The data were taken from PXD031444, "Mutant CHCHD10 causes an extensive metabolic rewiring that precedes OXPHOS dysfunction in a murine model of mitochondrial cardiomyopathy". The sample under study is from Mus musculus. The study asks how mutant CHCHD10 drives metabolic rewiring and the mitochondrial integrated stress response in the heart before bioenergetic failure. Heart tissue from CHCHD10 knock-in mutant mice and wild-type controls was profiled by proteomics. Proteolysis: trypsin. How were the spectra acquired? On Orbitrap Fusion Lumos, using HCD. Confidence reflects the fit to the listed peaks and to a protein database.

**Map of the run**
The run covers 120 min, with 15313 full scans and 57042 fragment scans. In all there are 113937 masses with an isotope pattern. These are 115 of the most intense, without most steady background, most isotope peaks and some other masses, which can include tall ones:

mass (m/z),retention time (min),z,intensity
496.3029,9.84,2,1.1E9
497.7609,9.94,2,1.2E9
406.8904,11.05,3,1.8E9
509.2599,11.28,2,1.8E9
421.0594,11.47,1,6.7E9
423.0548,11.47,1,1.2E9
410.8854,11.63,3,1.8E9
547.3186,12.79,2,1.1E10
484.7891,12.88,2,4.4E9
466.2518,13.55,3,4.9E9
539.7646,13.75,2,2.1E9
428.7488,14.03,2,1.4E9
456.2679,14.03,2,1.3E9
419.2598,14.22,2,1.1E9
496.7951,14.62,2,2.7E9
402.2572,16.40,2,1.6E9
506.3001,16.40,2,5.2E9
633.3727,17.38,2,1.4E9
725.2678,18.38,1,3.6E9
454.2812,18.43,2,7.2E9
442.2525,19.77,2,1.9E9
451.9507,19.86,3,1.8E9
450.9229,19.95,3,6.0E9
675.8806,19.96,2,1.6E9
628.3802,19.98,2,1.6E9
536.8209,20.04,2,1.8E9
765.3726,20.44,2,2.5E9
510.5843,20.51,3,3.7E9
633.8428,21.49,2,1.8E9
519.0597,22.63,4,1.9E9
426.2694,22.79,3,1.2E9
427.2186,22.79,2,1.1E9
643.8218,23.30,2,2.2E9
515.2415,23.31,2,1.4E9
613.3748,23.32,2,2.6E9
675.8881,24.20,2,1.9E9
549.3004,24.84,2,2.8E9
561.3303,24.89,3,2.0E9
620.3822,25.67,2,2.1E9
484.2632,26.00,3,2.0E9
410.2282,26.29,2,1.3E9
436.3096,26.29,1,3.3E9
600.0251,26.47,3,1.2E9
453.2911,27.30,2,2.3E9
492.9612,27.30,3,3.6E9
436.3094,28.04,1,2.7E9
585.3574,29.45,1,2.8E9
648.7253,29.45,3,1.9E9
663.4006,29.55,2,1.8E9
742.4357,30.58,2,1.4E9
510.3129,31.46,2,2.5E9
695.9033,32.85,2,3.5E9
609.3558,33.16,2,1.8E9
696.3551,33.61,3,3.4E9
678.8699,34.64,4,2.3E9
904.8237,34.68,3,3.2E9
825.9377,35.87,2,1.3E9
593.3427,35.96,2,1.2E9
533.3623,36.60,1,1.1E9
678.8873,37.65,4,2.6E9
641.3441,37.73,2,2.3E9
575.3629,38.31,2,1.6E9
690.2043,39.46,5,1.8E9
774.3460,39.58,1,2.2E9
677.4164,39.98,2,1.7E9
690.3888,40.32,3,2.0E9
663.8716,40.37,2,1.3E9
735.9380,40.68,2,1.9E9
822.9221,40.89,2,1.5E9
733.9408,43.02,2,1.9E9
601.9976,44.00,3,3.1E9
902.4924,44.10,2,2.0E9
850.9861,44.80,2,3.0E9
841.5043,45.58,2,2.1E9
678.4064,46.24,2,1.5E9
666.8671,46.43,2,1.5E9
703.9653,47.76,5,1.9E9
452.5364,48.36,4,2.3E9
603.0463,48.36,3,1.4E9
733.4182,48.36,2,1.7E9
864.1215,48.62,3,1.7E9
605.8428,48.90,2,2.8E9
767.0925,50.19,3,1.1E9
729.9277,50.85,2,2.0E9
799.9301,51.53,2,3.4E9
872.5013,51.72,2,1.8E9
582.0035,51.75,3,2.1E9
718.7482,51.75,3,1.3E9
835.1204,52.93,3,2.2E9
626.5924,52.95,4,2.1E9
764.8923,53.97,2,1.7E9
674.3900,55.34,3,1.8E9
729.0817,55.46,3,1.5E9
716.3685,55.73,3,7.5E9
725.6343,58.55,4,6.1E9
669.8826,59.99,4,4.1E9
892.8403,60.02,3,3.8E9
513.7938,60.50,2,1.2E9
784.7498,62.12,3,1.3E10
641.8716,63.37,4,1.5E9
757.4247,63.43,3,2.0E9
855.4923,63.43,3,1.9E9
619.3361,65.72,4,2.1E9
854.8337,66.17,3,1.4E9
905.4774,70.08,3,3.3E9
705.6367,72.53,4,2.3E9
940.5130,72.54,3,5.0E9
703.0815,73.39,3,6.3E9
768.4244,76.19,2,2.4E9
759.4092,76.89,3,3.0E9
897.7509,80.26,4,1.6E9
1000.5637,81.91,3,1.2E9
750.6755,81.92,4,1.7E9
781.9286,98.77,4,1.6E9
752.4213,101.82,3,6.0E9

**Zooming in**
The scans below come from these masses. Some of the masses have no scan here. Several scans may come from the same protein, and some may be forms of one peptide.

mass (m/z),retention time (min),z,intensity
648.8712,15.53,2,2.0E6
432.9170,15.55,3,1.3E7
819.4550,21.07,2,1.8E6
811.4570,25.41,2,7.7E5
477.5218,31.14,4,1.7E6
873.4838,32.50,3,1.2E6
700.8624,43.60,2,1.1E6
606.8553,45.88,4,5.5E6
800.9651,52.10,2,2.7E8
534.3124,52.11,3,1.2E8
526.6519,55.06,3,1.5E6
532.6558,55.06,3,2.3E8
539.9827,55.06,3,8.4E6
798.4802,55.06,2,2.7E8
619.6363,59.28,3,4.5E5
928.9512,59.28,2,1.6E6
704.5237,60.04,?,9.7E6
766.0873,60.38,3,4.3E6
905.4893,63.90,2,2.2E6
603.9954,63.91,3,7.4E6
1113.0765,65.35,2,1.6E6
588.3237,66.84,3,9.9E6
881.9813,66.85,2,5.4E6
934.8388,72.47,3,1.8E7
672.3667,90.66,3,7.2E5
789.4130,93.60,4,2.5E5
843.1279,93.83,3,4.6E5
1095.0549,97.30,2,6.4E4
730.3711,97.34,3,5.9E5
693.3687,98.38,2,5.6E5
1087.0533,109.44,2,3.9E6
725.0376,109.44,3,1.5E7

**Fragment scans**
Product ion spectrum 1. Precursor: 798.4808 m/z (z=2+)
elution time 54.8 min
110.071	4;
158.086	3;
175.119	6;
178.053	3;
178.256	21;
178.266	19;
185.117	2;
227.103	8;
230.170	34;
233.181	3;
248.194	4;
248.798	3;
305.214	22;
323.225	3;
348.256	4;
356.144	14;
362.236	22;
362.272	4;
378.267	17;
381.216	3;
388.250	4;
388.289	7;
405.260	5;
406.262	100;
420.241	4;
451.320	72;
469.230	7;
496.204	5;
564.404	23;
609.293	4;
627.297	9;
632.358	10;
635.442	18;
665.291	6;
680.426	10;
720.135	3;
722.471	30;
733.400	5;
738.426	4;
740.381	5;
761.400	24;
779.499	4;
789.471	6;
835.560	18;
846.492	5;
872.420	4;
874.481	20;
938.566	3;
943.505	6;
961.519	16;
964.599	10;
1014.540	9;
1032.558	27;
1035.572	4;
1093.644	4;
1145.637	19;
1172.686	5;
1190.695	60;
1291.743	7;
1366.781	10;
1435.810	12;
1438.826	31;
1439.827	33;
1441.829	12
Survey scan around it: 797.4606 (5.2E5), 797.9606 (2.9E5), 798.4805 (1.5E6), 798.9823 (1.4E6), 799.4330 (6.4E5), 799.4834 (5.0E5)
Candidate: (tmtpro)-TPEELSAIK(tmtpro)
Estimated confidence: firm
Peaks accounted for: 227.103 (int(PE)), 305.214 (cleaved tag), 356.144 (int(PEE)), 378.267 (a1), 406.262 (b1), 451.320 (y1), 469.230 (int(PEEL)), 564.404 (y2), 627.297 (int(PEELSA)), 632.358 (b3), 635.442 (y3), 722.471 (y4), 761.400 (b4), 789.471 (precursor-H2O^2), 835.560 (y5), 846.492 (a5), 874.481 (b5), 943.505 (b6-H2O), 961.519 (b6), 964.599 (y6), 1014.540 (b7-H2O), 1032.558 (b7), 1093.644 (y7), 1145.637 (b8), 1172.686 (y8-H2O), 1190.695 (y8)

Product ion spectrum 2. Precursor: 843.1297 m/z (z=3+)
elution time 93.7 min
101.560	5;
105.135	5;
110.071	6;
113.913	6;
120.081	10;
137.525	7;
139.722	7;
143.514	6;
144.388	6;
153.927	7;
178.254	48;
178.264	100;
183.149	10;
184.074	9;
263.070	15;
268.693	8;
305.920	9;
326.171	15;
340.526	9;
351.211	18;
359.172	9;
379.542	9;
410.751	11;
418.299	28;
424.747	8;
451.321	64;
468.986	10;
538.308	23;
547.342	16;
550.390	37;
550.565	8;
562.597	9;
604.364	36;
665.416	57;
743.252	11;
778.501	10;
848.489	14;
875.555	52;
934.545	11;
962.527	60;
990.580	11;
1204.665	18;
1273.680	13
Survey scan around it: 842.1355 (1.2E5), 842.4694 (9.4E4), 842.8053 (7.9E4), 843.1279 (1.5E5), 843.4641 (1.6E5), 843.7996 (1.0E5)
Candidate: (tmtpro)-LEGPFNIESVM(ox)DPIDVK(tmtpro)
Estimated confidence: firm
Peaks accounted for: 120.081 (Imm-F), 263.070 (int(M(ox)D)), 326.171 (int(DPI)), 359.172 (int(PFN)), 418.299 (b1), 451.321 (y1), 547.342 (b2), 550.390 (y2), 604.364 (b3), 665.416 (y3), 778.501 (y4), 848.489 (b5), 875.555 (y5), 962.527 (b6), 990.580 (y6), 1204.665 (b8), 1273.680 (b9-H2O)

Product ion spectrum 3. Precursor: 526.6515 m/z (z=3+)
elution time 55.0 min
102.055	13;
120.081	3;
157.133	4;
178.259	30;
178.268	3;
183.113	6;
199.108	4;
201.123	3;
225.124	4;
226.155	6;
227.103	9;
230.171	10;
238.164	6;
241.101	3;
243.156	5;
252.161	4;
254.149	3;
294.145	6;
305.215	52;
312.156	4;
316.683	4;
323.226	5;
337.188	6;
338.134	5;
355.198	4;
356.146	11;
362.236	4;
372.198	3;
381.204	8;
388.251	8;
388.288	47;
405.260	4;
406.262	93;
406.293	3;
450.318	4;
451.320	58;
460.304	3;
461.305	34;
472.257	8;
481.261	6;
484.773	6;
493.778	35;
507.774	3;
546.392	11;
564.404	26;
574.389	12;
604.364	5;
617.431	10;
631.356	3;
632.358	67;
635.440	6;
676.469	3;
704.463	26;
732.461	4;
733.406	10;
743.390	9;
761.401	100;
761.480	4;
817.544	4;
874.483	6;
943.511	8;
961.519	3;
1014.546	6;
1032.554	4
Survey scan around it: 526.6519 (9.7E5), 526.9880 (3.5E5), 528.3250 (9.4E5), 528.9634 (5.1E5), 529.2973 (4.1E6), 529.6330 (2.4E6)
Candidate: no confident match

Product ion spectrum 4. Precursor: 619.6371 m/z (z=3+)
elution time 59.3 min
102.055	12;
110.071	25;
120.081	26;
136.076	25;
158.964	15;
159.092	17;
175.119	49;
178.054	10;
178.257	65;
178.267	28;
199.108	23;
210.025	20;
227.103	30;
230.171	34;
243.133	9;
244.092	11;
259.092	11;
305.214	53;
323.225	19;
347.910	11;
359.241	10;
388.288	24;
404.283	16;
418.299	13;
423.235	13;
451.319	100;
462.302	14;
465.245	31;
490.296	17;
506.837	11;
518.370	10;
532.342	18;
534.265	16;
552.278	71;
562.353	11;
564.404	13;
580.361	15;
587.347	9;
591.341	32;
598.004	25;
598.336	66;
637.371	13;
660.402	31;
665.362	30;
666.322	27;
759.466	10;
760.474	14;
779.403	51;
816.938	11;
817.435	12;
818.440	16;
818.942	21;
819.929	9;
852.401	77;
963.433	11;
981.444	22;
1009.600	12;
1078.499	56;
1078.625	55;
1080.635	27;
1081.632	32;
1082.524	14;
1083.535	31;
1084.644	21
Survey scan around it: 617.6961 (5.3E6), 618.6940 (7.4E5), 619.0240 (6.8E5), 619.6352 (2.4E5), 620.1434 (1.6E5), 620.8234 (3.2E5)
Candidate: (tmtpro)-C(cam)SLNPEWNETFR
Estimated confidence: firm
Peaks accounted for: 102.055 (Imm-E), 120.081 (Imm-F), 159.092 (Imm-W), 175.119 (y1), 305.214 (cleaved tag), 423.235 (y3), 465.245 (b1), 534.265 (b2-H2O), 552.278 (b2), 637.371 (a3), 665.362 (b3), 666.322 (y5), 779.403 (b4), 852.401 (y6), 963.433 (y7-H2O), 981.444 (y7), 1078.499 (y8)

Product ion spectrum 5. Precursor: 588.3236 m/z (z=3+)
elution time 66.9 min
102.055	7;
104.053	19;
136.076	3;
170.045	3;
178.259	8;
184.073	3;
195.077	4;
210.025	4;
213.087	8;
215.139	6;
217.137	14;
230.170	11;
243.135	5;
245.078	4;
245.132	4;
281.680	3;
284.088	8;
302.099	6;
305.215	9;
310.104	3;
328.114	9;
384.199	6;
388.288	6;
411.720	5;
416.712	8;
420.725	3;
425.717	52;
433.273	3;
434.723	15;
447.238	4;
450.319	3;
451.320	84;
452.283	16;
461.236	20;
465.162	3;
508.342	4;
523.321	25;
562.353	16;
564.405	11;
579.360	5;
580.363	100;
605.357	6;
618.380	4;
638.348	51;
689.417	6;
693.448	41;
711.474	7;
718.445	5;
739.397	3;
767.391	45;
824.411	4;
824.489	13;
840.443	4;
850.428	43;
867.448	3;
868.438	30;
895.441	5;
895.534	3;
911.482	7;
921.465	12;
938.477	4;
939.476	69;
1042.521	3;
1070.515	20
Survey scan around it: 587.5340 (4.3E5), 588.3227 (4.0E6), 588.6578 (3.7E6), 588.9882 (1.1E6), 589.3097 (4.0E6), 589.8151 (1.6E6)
Candidate: (tmtpro)-FADETAMLEK(tmtpro)
Estimated confidence: firm
Peaks accounted for: 102.055 (Imm-E), 104.053 (Imm-M), 215.139 (int(LE-CO)), 217.137 (int(ML-CO)), 243.135 (int(LE)), 245.078 (int(DE)), 245.132 (int(ML)), 281.680 (y2-H2O^2), 305.215 (cleaved tag), 451.320 (y1), 452.283 (b1), 523.321 (b2), 562.353 (y2-H2O), 580.363 (y2), 638.348 (b3), 693.448 (y3), 739.397 (a4), 767.391 (b4), 824.489 (y4), 840.443 (a5), 850.428 (b5-H2O), 868.438 (b5), 895.534 (y5), 911.482 (a6), 921.465 (b6-H2O), 939.476 (b6), 1042.521 (a7), 1070.515 (b7)

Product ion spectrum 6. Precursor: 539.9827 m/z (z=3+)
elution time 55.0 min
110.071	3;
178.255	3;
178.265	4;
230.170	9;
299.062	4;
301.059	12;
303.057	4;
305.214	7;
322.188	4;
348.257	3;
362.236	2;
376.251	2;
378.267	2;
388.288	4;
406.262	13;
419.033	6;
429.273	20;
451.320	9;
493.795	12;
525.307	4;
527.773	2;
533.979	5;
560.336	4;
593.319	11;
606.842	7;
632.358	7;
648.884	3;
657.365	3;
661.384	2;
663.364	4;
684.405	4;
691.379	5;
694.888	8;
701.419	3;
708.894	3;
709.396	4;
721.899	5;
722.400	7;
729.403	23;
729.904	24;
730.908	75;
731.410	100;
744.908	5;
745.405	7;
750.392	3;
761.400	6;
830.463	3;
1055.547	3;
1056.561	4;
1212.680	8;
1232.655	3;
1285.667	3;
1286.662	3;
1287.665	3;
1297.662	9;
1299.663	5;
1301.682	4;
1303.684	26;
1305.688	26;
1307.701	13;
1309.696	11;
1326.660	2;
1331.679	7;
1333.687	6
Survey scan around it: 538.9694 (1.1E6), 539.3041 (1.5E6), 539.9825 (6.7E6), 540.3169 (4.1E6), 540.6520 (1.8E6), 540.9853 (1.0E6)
Candidate: unknown

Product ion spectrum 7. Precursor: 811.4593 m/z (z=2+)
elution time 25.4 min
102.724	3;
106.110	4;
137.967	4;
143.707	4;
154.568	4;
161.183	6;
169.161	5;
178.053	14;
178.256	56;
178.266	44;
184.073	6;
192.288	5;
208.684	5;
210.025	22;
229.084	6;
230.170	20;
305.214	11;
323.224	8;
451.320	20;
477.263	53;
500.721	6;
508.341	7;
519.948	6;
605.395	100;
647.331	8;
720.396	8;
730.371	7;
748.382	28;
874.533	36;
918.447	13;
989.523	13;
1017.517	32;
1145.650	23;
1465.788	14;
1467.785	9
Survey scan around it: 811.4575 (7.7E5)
Candidate: (tmtpro)-GDP(ox)GTP(ox)GVPGK(tmtpro)
Estimated confidence: fair
Peaks accounted for: 229.084 (int(DP(ox))), 305.214 (cleaved tag), 451.320 (y1), 477.263 (b2), 508.341 (y2), 605.395 (y3), 647.331 (b4), 730.371 (b5-H2O), 748.382 (b5), 874.533 (y6), 918.447 (b7), 989.523 (a8), 1017.517 (b8), 1145.650 (y9)

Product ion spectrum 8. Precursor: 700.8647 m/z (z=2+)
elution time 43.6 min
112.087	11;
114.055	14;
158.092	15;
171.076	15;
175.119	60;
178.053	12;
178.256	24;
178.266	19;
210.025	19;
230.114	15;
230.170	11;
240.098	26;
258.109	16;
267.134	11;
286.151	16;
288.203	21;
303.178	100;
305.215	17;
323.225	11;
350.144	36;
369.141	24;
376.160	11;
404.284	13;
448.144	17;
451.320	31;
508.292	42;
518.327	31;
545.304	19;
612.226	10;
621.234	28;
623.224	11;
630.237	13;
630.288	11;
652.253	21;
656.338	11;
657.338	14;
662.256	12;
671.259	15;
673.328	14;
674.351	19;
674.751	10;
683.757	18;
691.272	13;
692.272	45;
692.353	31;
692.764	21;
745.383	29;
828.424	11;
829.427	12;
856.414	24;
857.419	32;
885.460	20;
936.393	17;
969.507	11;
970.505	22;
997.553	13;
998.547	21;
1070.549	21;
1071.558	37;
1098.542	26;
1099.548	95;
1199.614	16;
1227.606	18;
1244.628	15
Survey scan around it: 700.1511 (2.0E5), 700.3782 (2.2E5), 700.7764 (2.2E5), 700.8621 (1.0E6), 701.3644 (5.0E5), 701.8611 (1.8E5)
Candidate: (ac)-AGSELRAELEQR
Estimated confidence: firm
Peaks accounted for: 112.087 (Imm-R-NH3), 114.055 (b1), 158.092 (y1-NH3), 171.076 (b2), 175.119 (y1), 230.114 (a3), 240.098 (b3-H2O), 258.109 (b3), 286.151 (y2-NH3), 303.178 (y2), 369.141 (b4-H2O), 545.304 (y4), 656.338 (b6), 674.351 (y5), 692.353 (precursor-NH3^2), 745.383 (y6), 828.424 (a8), 829.427 (a8 isotope), 856.414 (b8), 969.507 (b9), 997.553 (y8-NH3), 1070.549 (a10), 1098.542 (b10)

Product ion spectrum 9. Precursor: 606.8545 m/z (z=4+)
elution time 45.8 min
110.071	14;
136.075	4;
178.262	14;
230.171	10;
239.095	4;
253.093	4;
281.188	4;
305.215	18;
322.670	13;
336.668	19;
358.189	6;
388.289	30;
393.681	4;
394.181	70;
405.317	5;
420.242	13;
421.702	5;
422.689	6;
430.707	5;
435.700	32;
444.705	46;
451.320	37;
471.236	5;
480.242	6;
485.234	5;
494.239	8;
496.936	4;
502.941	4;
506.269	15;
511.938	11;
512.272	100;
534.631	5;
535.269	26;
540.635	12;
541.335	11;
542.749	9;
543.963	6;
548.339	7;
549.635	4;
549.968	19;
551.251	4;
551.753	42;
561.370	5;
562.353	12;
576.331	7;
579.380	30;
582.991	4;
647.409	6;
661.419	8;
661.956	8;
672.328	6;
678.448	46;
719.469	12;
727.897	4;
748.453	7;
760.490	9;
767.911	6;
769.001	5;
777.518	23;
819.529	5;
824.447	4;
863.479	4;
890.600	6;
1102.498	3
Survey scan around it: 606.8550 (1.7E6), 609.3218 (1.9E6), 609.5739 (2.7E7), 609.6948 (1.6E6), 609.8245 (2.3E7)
Candidate: (tmtpro)-DDHDTVDK(tmtpro)IVVQK(tmtpro)
Estimated confidence: firm
Peaks accounted for: 110.071 (Imm-H), 253.093 (int(DH)), 305.215 (cleaved tag), 336.668 (b3^2), 394.181 (b4^2), 420.242 (b1), 435.700 (b5-H2O^2), 444.705 (b5^2), 451.320 (y1), 485.234 (b6-H2O^2), 494.239 (b6^2), 512.272 (b8^3), 535.269 (b2), 542.749 (b7-H2O^2), 548.339 (int(DK(tmtpro))), 549.968 (b9^3), 551.753 (b7^2), 561.370 (y2-H2O), 562.353 (y2-NH3), 579.380 (y2), 582.991 (b10^3), 647.409 (int(VDK(tmtpro))), 661.419 (y3-NH3), 661.956 (y6^2), 672.328 (b3), 678.448 (y3), 719.469 (y7^2), 748.453 (int(TVDK(tmtpro))), 760.490 (y4-NH3), 767.911 (b8^2), 769.001 (y8^2), 777.518 (y4), 819.529 (y9^2), 824.447 (b9^2), 890.600 (y5), 1102.498 (b7)

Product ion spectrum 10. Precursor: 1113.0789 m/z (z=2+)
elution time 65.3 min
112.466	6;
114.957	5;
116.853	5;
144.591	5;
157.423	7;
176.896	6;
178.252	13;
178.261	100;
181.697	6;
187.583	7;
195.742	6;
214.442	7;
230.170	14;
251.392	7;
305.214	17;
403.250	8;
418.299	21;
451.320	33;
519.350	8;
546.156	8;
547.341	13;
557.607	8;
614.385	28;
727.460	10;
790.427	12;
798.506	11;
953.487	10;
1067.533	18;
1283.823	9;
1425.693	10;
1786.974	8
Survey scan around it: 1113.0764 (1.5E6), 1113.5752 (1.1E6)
Candidate: (tmtpro)-LEENYNMNDALYK(tmtpro)
Estimated confidence: firm
Peaks accounted for: 305.214 (cleaved tag), 418.299 (b1), 451.320 (y1), 519.350 (a2), 547.341 (b2), 614.385 (y2), 727.460 (y3), 790.427 (b4), 798.506 (y4), 953.487 (b5), 1067.533 (b6)

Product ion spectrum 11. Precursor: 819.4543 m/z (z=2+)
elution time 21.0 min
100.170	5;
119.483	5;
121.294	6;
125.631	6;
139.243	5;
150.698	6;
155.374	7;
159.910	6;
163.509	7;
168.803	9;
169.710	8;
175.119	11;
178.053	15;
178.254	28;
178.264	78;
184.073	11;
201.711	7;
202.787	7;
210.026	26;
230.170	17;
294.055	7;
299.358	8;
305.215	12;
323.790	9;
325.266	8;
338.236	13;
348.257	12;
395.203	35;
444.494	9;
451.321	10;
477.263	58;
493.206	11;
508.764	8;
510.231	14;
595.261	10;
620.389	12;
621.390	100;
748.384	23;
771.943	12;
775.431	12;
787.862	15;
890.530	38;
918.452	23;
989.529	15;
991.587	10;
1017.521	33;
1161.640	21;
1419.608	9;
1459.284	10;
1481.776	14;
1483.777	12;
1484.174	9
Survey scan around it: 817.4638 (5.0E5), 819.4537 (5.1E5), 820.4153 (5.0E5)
Candidate: (tmtpro)-GDP(ox)GTP(ox)GVP(ox)GK(tmtpro)
Estimated confidence: fair
Peaks accounted for: 305.215 (cleaved tag), 451.321 (y1), 477.263 (b2), 621.390 (y3), 748.384 (b5), 890.530 (y6), 918.452 (b7), 989.529 (a8), 991.587 (y7), 1017.521 (b8), 1161.640 (y9)

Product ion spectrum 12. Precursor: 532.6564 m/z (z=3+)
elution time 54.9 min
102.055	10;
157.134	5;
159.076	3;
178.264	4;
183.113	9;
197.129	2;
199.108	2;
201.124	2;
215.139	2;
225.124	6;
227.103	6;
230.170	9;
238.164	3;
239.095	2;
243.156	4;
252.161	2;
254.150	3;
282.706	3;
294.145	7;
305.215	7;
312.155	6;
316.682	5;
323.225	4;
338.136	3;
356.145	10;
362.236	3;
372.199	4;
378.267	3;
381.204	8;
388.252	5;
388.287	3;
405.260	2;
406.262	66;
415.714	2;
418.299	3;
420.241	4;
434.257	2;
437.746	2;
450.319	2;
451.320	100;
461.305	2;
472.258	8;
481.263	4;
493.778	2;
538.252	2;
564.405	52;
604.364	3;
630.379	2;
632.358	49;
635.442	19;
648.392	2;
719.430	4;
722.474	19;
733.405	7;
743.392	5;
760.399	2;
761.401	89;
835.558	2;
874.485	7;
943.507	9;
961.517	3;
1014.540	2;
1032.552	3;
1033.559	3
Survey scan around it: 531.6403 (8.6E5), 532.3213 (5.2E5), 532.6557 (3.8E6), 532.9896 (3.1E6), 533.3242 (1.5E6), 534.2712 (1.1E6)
The same neutral mass as scan 1, in a different charge state and at about the same time. Recurring here: scan 1's b5, b6, b7, y1, y2, y3, y4 and y5.
Candidate: (tmtpro)-TPEELSAIK(tmtpro)
Estimated confidence: firm
Peaks accounted for: 102.055 (Imm-E), 159.076 (int(SA)), 183.113 (int(LS-H2O)), 199.108 (int(PE-CO)), 201.124 (int(LS)), 227.103 (int(PE)), 282.706 (y2^2), 305.215 (cleaved tag), 338.136 (int(PEE-H2O)), 356.145 (int(PEE)), 378.267 (a1), 406.262 (b1), 451.320 (y1), 564.405 (y2), 604.364 (a3), 632.358 (b3), 635.442 (y3), 722.474 (y4), 733.405 (a4), 743.392 (b4-H2O), 761.401 (b4), 835.558 (y5), 874.485 (b5), 943.507 (b6-H2O), 961.517 (b6), 1014.540 (b7-H2O), 1032.552 (b7), 1033.559 (b7 isotope)

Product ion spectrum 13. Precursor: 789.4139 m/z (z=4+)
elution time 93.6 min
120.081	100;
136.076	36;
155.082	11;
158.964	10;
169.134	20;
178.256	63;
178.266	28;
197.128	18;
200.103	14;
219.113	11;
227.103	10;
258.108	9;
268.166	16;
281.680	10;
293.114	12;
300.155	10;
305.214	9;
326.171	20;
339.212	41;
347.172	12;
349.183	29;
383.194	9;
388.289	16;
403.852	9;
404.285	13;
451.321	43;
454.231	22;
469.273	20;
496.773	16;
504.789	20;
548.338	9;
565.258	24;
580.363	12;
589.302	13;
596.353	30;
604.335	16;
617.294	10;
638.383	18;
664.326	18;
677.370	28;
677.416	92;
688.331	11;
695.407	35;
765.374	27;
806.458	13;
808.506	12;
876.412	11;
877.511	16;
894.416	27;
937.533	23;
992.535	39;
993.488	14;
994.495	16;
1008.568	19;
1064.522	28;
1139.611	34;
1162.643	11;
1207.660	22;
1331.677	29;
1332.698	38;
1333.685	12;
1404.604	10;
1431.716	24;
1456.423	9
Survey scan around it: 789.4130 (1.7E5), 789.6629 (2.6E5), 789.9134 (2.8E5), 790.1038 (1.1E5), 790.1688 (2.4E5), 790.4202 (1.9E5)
Candidate: (tmtpro)-VSGELFAQAPVEQYPGIAVETVTDSSR
Estimated confidence: firm
Peaks accounted for: 120.081 (Imm-F), 136.076 (Imm-Y), 268.166 (int(APV)), 300.155 (int(GEL)), 305.214 (cleaved tag), 326.171 (int(PVE)), 347.172 (int(FAQ)), 349.183 (y3), 383.194 (y7^2), 404.285 (b1), 454.231 (int(PVEQ)), 548.338 (b3), 565.258 (y5), 589.302 (y11^2), 617.294 (int(PVEQY)), 664.326 (y6), 677.370 (b4), 765.374 (y7), 894.416 (y8), 937.533 (b6), 993.488 (y9), 994.495 (y9 isotope), 1008.568 (b7), 1064.522 (y10), 1207.660 (b9), 1331.677 (y13)

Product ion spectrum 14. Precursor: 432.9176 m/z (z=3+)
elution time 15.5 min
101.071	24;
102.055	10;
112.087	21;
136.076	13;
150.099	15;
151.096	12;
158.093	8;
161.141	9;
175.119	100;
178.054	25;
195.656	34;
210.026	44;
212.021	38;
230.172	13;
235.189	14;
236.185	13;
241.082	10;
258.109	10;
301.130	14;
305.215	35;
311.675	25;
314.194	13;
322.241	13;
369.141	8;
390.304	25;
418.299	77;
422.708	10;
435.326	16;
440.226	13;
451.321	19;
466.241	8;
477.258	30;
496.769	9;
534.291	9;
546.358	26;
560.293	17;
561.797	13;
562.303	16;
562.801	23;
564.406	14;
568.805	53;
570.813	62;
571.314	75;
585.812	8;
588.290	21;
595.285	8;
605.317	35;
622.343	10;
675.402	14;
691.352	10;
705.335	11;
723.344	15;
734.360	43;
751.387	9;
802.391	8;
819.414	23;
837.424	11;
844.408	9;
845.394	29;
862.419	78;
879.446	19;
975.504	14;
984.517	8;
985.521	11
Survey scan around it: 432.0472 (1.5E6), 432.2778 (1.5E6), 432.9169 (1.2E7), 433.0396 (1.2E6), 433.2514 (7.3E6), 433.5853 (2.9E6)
Candidate: (tmtpro)-IQEQYRR
Estimated confidence: good
Peaks accounted for: 101.071 (Imm-Q), 102.055 (Imm-E), 112.087 (Imm-R-NH3), 136.076 (Imm-Y), 158.093 (y1-NH3), 175.119 (y1), 305.215 (cleaved tag), 311.675 (y4^2), 314.194 (y2-NH3), 390.304 (a1), 418.299 (b1), 440.226 (y6^2), 477.258 (y3-NH3), 546.358 (b2), 605.317 (y4-NH3), 622.343 (y4), 675.402 (b3), 734.360 (y5-NH3), 751.387 (y5), 862.419 (y6-NH3), 879.446 (y6)

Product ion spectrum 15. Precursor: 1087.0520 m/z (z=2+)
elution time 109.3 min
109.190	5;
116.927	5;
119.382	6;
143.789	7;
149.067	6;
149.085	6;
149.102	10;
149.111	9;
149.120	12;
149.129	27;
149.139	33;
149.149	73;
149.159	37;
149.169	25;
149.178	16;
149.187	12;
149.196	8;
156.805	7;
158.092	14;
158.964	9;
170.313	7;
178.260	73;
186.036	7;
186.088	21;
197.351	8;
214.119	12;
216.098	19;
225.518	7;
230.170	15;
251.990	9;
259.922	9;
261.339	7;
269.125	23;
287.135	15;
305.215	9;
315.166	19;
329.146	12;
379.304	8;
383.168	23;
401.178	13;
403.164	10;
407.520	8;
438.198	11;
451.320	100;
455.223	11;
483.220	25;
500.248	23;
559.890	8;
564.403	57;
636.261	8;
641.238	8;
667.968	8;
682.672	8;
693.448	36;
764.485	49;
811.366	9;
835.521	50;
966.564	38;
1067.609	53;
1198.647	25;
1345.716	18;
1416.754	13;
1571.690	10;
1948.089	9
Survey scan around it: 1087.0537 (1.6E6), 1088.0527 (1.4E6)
Candidate: NATNVEQAFMTMAAEIK(tmtpro)
Estimated confidence: firm
Peaks accounted for: 158.092 (a2), 186.088 (b2), 214.119 (int(NV)), 216.098 (int(TN)), 269.125 (b3-H2O), 287.135 (b3), 305.215 (cleaved tag), 315.166 (int(TNV)), 329.146 (int(EQA)), 383.168 (b4-H2O), 401.178 (b4), 403.164 (int(MAAE)), 451.320 (y1), 483.220 (b5-NH3), 500.248 (b5), 564.403 (y2), 693.448 (y3), 764.485 (y4), 811.366 (b8-NH3), 835.521 (y5), 966.564 (y6), 1067.609 (y7), 1198.647 (y8), 1345.716 (y9), 1416.754 (y10)

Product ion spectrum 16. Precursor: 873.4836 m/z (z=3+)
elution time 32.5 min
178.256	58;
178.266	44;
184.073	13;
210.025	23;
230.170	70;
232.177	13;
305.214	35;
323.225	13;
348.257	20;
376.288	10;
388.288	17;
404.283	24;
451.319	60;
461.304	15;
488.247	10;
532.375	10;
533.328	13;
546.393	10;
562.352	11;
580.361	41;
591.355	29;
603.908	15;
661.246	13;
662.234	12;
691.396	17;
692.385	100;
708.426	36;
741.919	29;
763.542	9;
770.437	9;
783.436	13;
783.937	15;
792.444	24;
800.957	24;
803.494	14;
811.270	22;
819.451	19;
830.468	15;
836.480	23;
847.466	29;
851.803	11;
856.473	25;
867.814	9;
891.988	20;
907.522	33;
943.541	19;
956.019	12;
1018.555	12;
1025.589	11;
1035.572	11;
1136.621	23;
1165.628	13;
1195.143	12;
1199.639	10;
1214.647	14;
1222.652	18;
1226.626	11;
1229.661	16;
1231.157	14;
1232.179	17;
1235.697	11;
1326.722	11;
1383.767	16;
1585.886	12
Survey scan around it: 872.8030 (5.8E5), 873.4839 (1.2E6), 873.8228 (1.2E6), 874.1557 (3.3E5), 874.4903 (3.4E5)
Candidate: (tmtpro)-VEK(tmtpro)TDSDVTQAQQEK(tmtpro)
Estimated confidence: good
Peaks accounted for: 305.214 (cleaved tag), 376.288 (a1), 404.283 (b1), 451.319 (y1), 533.328 (b2), 562.352 (y2-H2O), 580.361 (y2), 591.355 (b5^2), 691.396 (y3-NH3), 692.385 (b7^2), 708.426 (y3), 741.919 (b8^2), 783.436 (b9-H2O^2), 783.937 (b9-NH3^2), 792.444 (b9^2), 819.451 (y4-NH3), 836.480 (y4), 847.466 (b10-H2O^2), 856.473 (b10^2), 867.814 (precursor-NH3^3), 891.988 (b11^2), 907.522 (y5), 956.019 (b12^2), 1018.555 (y6-NH3), 1035.572 (y6), 1136.621 (y7), 1235.697 (y8), 1383.767 (b7)

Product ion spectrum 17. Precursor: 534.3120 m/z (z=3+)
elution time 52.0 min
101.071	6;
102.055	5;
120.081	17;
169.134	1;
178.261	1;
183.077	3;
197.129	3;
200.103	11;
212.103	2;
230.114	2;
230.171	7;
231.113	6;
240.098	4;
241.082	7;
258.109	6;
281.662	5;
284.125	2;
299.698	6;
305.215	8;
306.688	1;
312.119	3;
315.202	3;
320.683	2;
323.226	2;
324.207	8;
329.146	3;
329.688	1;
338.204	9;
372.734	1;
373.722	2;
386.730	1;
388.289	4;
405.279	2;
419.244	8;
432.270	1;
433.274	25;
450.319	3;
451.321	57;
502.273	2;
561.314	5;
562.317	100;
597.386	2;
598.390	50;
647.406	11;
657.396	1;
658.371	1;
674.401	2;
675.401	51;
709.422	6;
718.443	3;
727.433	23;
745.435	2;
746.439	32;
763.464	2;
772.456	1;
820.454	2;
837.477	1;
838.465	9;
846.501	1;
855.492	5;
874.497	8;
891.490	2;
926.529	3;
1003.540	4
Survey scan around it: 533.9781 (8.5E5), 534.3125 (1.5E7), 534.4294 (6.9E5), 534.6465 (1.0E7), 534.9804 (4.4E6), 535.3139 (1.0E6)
Candidate: (tmtpro)-QEIAQEFK(tmtpro)
Estimated confidence: firm
Peaks accounted for: 101.071 (Imm-Q), 102.055 (Imm-E), 120.081 (Imm-F), 200.103 (int(AQ)), 230.114 (int(QE-CO)), 240.098 (int(QE-H2O)), 258.109 (int(QE)), 299.698 (y2^2), 305.215 (cleaved tag), 329.146 (int(AQE)), 405.279 (a1), 419.244 (y4-H2O^2), 433.274 (b1), 451.321 (y1), 562.317 (b2), 598.390 (y2), 647.406 (a3), 657.396 (b3-H2O), 658.371 (b3-NH3), 675.401 (b3), 709.422 (y3-H2O), 718.443 (a4), 727.433 (y3), 746.439 (b4), 837.477 (y4-H2O), 838.465 (y4-NH3), 846.501 (a5), 855.492 (y4), 874.497 (b5), 926.529 (y5), 1003.540 (b6)

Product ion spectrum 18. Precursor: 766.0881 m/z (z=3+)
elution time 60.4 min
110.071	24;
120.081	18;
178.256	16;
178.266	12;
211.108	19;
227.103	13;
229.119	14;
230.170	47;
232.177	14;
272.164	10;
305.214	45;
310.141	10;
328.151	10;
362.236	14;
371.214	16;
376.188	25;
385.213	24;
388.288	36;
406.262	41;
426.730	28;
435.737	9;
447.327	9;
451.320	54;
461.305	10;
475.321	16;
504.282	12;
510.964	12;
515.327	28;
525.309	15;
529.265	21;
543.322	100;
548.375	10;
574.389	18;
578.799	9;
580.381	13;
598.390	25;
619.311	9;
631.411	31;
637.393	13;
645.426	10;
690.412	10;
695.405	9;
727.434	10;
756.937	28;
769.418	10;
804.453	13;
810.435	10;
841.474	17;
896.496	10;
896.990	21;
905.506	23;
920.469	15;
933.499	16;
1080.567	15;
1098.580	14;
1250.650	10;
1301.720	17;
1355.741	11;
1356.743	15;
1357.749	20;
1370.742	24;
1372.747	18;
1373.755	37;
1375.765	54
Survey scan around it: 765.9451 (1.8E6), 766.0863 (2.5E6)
Candidate: (tmtpro)-QQETEHVYELLGNK(tmtpro)
Estimated confidence: good
Peaks accounted for: 110.071 (Imm-H), 305.214 (cleaved tag), 451.320 (y1), 529.265 (b6^2), 543.322 (b2-H2O), 578.799 (b7^2), 920.469 (b5)

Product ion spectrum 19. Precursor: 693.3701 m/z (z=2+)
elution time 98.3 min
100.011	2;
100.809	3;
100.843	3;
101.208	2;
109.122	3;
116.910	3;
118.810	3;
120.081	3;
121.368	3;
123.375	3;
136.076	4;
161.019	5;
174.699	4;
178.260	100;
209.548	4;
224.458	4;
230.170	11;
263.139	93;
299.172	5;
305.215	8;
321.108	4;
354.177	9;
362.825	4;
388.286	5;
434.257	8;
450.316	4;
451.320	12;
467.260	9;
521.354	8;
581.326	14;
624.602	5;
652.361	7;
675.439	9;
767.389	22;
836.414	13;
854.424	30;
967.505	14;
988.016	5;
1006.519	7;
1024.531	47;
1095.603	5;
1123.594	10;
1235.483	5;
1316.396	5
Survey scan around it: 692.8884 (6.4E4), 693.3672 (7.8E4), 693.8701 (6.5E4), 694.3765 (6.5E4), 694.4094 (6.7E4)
Candidate: (tmtpro)-EFADSLGVPF
Estimated confidence: firm
Peaks accounted for: 120.081 (Imm-F), 263.139 (y2), 305.215 (cleaved tag), 434.257 (b1), 581.326 (b2), 652.361 (b3), 767.389 (b4), 836.414 (b5-H2O), 854.424 (b5), 967.505 (b6), 1006.519 (b7-H2O), 1024.531 (b7), 1095.603 (a8), 1123.594 (b8)

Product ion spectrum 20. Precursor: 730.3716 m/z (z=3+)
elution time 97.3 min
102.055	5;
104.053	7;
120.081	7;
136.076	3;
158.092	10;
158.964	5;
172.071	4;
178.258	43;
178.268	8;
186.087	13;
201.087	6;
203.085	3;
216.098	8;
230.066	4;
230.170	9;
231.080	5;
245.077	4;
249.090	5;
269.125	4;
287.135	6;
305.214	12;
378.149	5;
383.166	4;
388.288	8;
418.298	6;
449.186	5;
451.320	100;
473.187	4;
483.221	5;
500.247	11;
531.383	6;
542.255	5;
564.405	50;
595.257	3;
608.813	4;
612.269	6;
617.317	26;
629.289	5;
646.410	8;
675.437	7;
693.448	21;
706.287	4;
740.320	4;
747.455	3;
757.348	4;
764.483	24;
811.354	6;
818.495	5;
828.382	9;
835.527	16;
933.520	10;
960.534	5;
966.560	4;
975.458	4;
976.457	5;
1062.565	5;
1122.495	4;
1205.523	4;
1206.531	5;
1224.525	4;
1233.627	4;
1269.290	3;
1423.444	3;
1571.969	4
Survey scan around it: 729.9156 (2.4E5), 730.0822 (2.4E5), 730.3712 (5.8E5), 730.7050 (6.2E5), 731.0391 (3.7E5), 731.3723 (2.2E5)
Compared with scan 15, the neutral mass is about 16.00 Da heavier. Recurring here: that scan's b3, b5, y1, y2, y3, y4, y5 and y6.
Candidate: NATNVEQAFM(ox)TMAAEIK(tmtpro)
Estimated confidence: firm
Peaks accounted for: 102.055 (Imm-E), 104.053 (Imm-M), 120.081 (Imm-F), 158.092 (a2), 186.087 (b2), 201.087 (int(AE)), 203.085 (int(MA)), 216.098 (int(TN)), 231.080 (int(M(ox)T-H2O)), 249.090 (int(M(ox)T)), 269.125 (b3-H2O), 287.135 (b3), 305.214 (cleaved tag), 383.166 (b4-H2O), 451.320 (y1), 483.221 (b5-NH3), 500.247 (b5), 564.405 (y2), 629.289 (b6), 675.437 (y3-H2O), 693.448 (y3), 740.320 (b7-NH3), 747.455 (y4-NH3), 757.348 (b7), 764.483 (y4), 811.354 (b8-NH3), 818.495 (y5-NH3), 828.382 (b8), 835.527 (y5), 966.560 (y6), 975.458 (b9), 976.457 (b9 isotope), 1122.495 (b10), 1205.523 (b11-H2O), 1206.531 (b11-H2O isotope)

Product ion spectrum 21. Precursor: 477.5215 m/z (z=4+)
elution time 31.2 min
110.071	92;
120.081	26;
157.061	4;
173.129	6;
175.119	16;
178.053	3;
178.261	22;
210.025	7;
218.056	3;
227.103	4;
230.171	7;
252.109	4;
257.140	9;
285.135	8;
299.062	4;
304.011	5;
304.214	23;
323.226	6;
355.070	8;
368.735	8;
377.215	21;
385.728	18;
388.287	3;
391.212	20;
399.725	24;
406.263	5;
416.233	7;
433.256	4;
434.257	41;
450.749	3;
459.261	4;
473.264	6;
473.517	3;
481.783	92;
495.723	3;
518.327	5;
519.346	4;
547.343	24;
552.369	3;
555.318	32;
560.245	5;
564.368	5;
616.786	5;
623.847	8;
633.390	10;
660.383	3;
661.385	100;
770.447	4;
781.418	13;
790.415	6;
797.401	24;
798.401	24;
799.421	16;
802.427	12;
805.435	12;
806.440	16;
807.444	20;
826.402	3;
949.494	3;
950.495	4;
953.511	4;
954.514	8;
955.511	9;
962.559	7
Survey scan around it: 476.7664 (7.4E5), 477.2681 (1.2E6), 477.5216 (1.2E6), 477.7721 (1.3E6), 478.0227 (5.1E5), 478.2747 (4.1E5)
Candidate: (tmtpro)-ELNHFPEEK(tmtpro)R
Estimated confidence: firm
Peaks accounted for: 110.071 (Imm-H), 120.081 (Imm-F), 175.119 (y1), 227.103 (int(PE)), 252.109 (int(NH)), 257.140 (int(HF-CO)), 285.135 (int(HF)), 304.214 (y2^2), 368.735 (y3^2), 391.212 (b4-NH3^2), 399.725 (b4^2), 406.263 (a1), 416.233 (y7^3), 433.256 (y4^2), 434.257 (b1), 473.264 (b5^2), 481.783 (y5^2), 519.346 (a2), 547.343 (b2), 555.318 (y6^2), 623.847 (y7^2), 633.390 (a3), 661.385 (b3), 781.418 (b4-NH3), 962.559 (y5)

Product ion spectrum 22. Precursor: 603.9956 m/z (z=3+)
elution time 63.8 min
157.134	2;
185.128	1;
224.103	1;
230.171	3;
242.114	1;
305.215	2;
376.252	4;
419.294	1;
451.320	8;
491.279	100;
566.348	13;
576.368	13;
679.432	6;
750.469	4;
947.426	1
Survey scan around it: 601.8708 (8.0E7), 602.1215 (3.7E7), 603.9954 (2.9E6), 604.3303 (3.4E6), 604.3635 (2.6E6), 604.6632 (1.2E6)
Candidate: GTTASQMAQALALDK(tmtpro)
Estimated confidence: good
Peaks accounted for: 242.114 (b3-H2O), 305.215 (cleaved tag), 451.320 (y1), 566.348 (y2), 679.432 (y3), 750.469 (y4), 947.426 (b10)

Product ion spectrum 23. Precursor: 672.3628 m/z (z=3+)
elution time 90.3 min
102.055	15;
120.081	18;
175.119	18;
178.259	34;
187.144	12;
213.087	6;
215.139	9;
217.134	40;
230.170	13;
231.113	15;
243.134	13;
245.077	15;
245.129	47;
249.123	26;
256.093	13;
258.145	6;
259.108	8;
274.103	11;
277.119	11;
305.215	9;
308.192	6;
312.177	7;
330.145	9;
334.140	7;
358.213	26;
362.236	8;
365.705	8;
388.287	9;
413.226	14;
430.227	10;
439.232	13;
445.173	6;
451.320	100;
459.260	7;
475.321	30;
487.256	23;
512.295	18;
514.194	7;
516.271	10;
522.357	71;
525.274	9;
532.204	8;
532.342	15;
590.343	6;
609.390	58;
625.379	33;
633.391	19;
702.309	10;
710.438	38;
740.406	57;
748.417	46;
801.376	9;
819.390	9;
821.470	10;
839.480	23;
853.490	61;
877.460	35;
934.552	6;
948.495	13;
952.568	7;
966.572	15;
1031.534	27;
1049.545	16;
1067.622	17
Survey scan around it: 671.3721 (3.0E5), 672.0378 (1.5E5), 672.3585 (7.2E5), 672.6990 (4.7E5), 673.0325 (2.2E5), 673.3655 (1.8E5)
Candidate: EFADSLGVPFLETSAK(tmtpro)
Estimated confidence: firm
Peaks accounted for: 102.055 (a1), 120.081 (Imm-F), 249.123 (a2), 256.093 (int(ADS-H2O)), 258.145 (int(SLG)), 259.108 (b2-H2O), 274.103 (int(ADS)), 277.119 (b2), 305.215 (cleaved tag), 330.145 (b3-H2O), 334.140 (int(FAD)), 358.213 (int(PFL)), 445.173 (b4-H2O), 451.320 (y1), 487.256 (int(PFLE)), 522.357 (y2), 532.204 (b5-H2O), 609.390 (y3), 702.309 (b7-H2O), 710.438 (y4), 801.376 (b8-H2O), 819.390 (b8), 821.470 (y5-H2O), 839.480 (y5), 934.552 (y6-H2O), 952.568 (y6)

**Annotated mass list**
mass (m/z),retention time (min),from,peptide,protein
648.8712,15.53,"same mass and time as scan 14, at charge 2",(tmtpro)-IQEQYRR,Fech
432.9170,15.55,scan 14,(tmtpro)-IQEQYRR,Fech
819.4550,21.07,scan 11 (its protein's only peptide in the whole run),(tmtpro)-GDP(ox)GTP(ox)GVP(ox)GK(tmtpro) (uncertain),"Col4a1, if the peptide is right (rests on one peptide)"
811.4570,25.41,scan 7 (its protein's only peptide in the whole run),(tmtpro)-GDP(ox)GTP(ox)GVPGK(tmtpro) (uncertain),"Col4a1, if the peptide is right (rests on one peptide)"
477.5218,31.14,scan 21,(tmtpro)-ELNHFPEEK(tmtpro)R,Fech
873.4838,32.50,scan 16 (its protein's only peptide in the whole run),(tmtpro)-VEK(tmtpro)TDSDVTQAQQEK(tmtpro),Angel2 (rests on one peptide)
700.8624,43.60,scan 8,(ac)-AGSELRAELEQR,Prorsd1
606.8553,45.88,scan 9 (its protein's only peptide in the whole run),(tmtpro)-DDHDTVDK(tmtpro)IVVQK(tmtpro),Hnrnpa3 (rests on one peptide)
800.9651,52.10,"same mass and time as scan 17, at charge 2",(tmtpro)-QEIAQEFK(tmtpro),Anxa5
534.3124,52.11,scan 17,(tmtpro)-QEIAQEFK(tmtpro),Anxa5
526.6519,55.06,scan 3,not assigned,-
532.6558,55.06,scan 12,(tmtpro)-TPEELSAIK(tmtpro),Anxa5
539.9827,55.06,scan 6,not assigned,-
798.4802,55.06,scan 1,(tmtpro)-TPEELSAIK(tmtpro),Anxa5
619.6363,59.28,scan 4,(tmtpro)-C(cam)SLNPEWNETFR,Prkcb
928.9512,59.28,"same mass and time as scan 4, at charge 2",(tmtpro)-C(cam)SLNPEWNETFR,Prkcb
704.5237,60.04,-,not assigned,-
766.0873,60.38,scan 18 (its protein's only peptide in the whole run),(tmtpro)-QQETEHVYELLGNK(tmtpro),Pde4dip (rests on one peptide)
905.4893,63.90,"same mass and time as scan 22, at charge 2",GTTASQMAQALALDK(tmtpro),Serpinb6
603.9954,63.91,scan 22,GTTASQMAQALALDK(tmtpro),Serpinb6
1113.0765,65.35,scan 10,(tmtpro)-LEENYNMNDALYK(tmtpro),Serpinb6
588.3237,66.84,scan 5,(tmtpro)-FADETAMLEK(tmtpro),Prorsd1
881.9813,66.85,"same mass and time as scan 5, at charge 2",(tmtpro)-FADETAMLEK(tmtpro),Prorsd1
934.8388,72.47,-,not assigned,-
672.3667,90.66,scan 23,EFADSLGVPFLETSAK(tmtpro),Rab1b
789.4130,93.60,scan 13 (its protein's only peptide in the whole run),(tmtpro)-VSGELFAQAPVEQYPGIAVETVTDSSR,Necap1 (rests on one peptide)
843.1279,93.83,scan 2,(tmtpro)-LEGPFNIESVM(ox)DPIDVK(tmtpro),Gpc6 (or a close relative)
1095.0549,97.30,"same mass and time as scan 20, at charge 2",NATNVEQAFM(ox)TMAAEIK(tmtpro),Rab1b
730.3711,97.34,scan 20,NATNVEQAFM(ox)TMAAEIK(tmtpro),Rab1b
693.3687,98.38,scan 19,(tmtpro)-EFADSLGVPF,Rab1b
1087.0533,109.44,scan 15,NATNVEQAFMTMAAEIK(tmtpro),Rab1b
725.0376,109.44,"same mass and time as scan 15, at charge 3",NATNVEQAFMTMAAEIK(tmtpro),Rab1b

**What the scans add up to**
- Scans 1, 12 and 17: 2 peptides of Annexin A5 (Anxa5, P48036). These scans cover residues 49-56 and 116-124 of its 319 residues.
- Scans 5 and 8: 2 peptides of Prolyl-tRNA synthetase associated domain-containing protein 1 (Prorsd1, Q9D820). These scans cover residues 2-13 and 89-98 of its 169 residues.
- Scans 10 and 22: 2 peptides of Serpin B6 (Serpinb6, Q60854). These scans cover residues 47-61 and 278-290 of its 378 residues.
- Scans 14 and 21: 2 peptides of Ferrochelatase, mitochondrial (Fech, P22315). These scans cover residues 118-124 and 243-252 of its 422 residues.
- Scans 15, 19, 20 and 23: 3 peptides of Ras-related protein Rab-1B (Rab1b, Q9D1G1). These scans cover residues 138-170 of its 201 residues.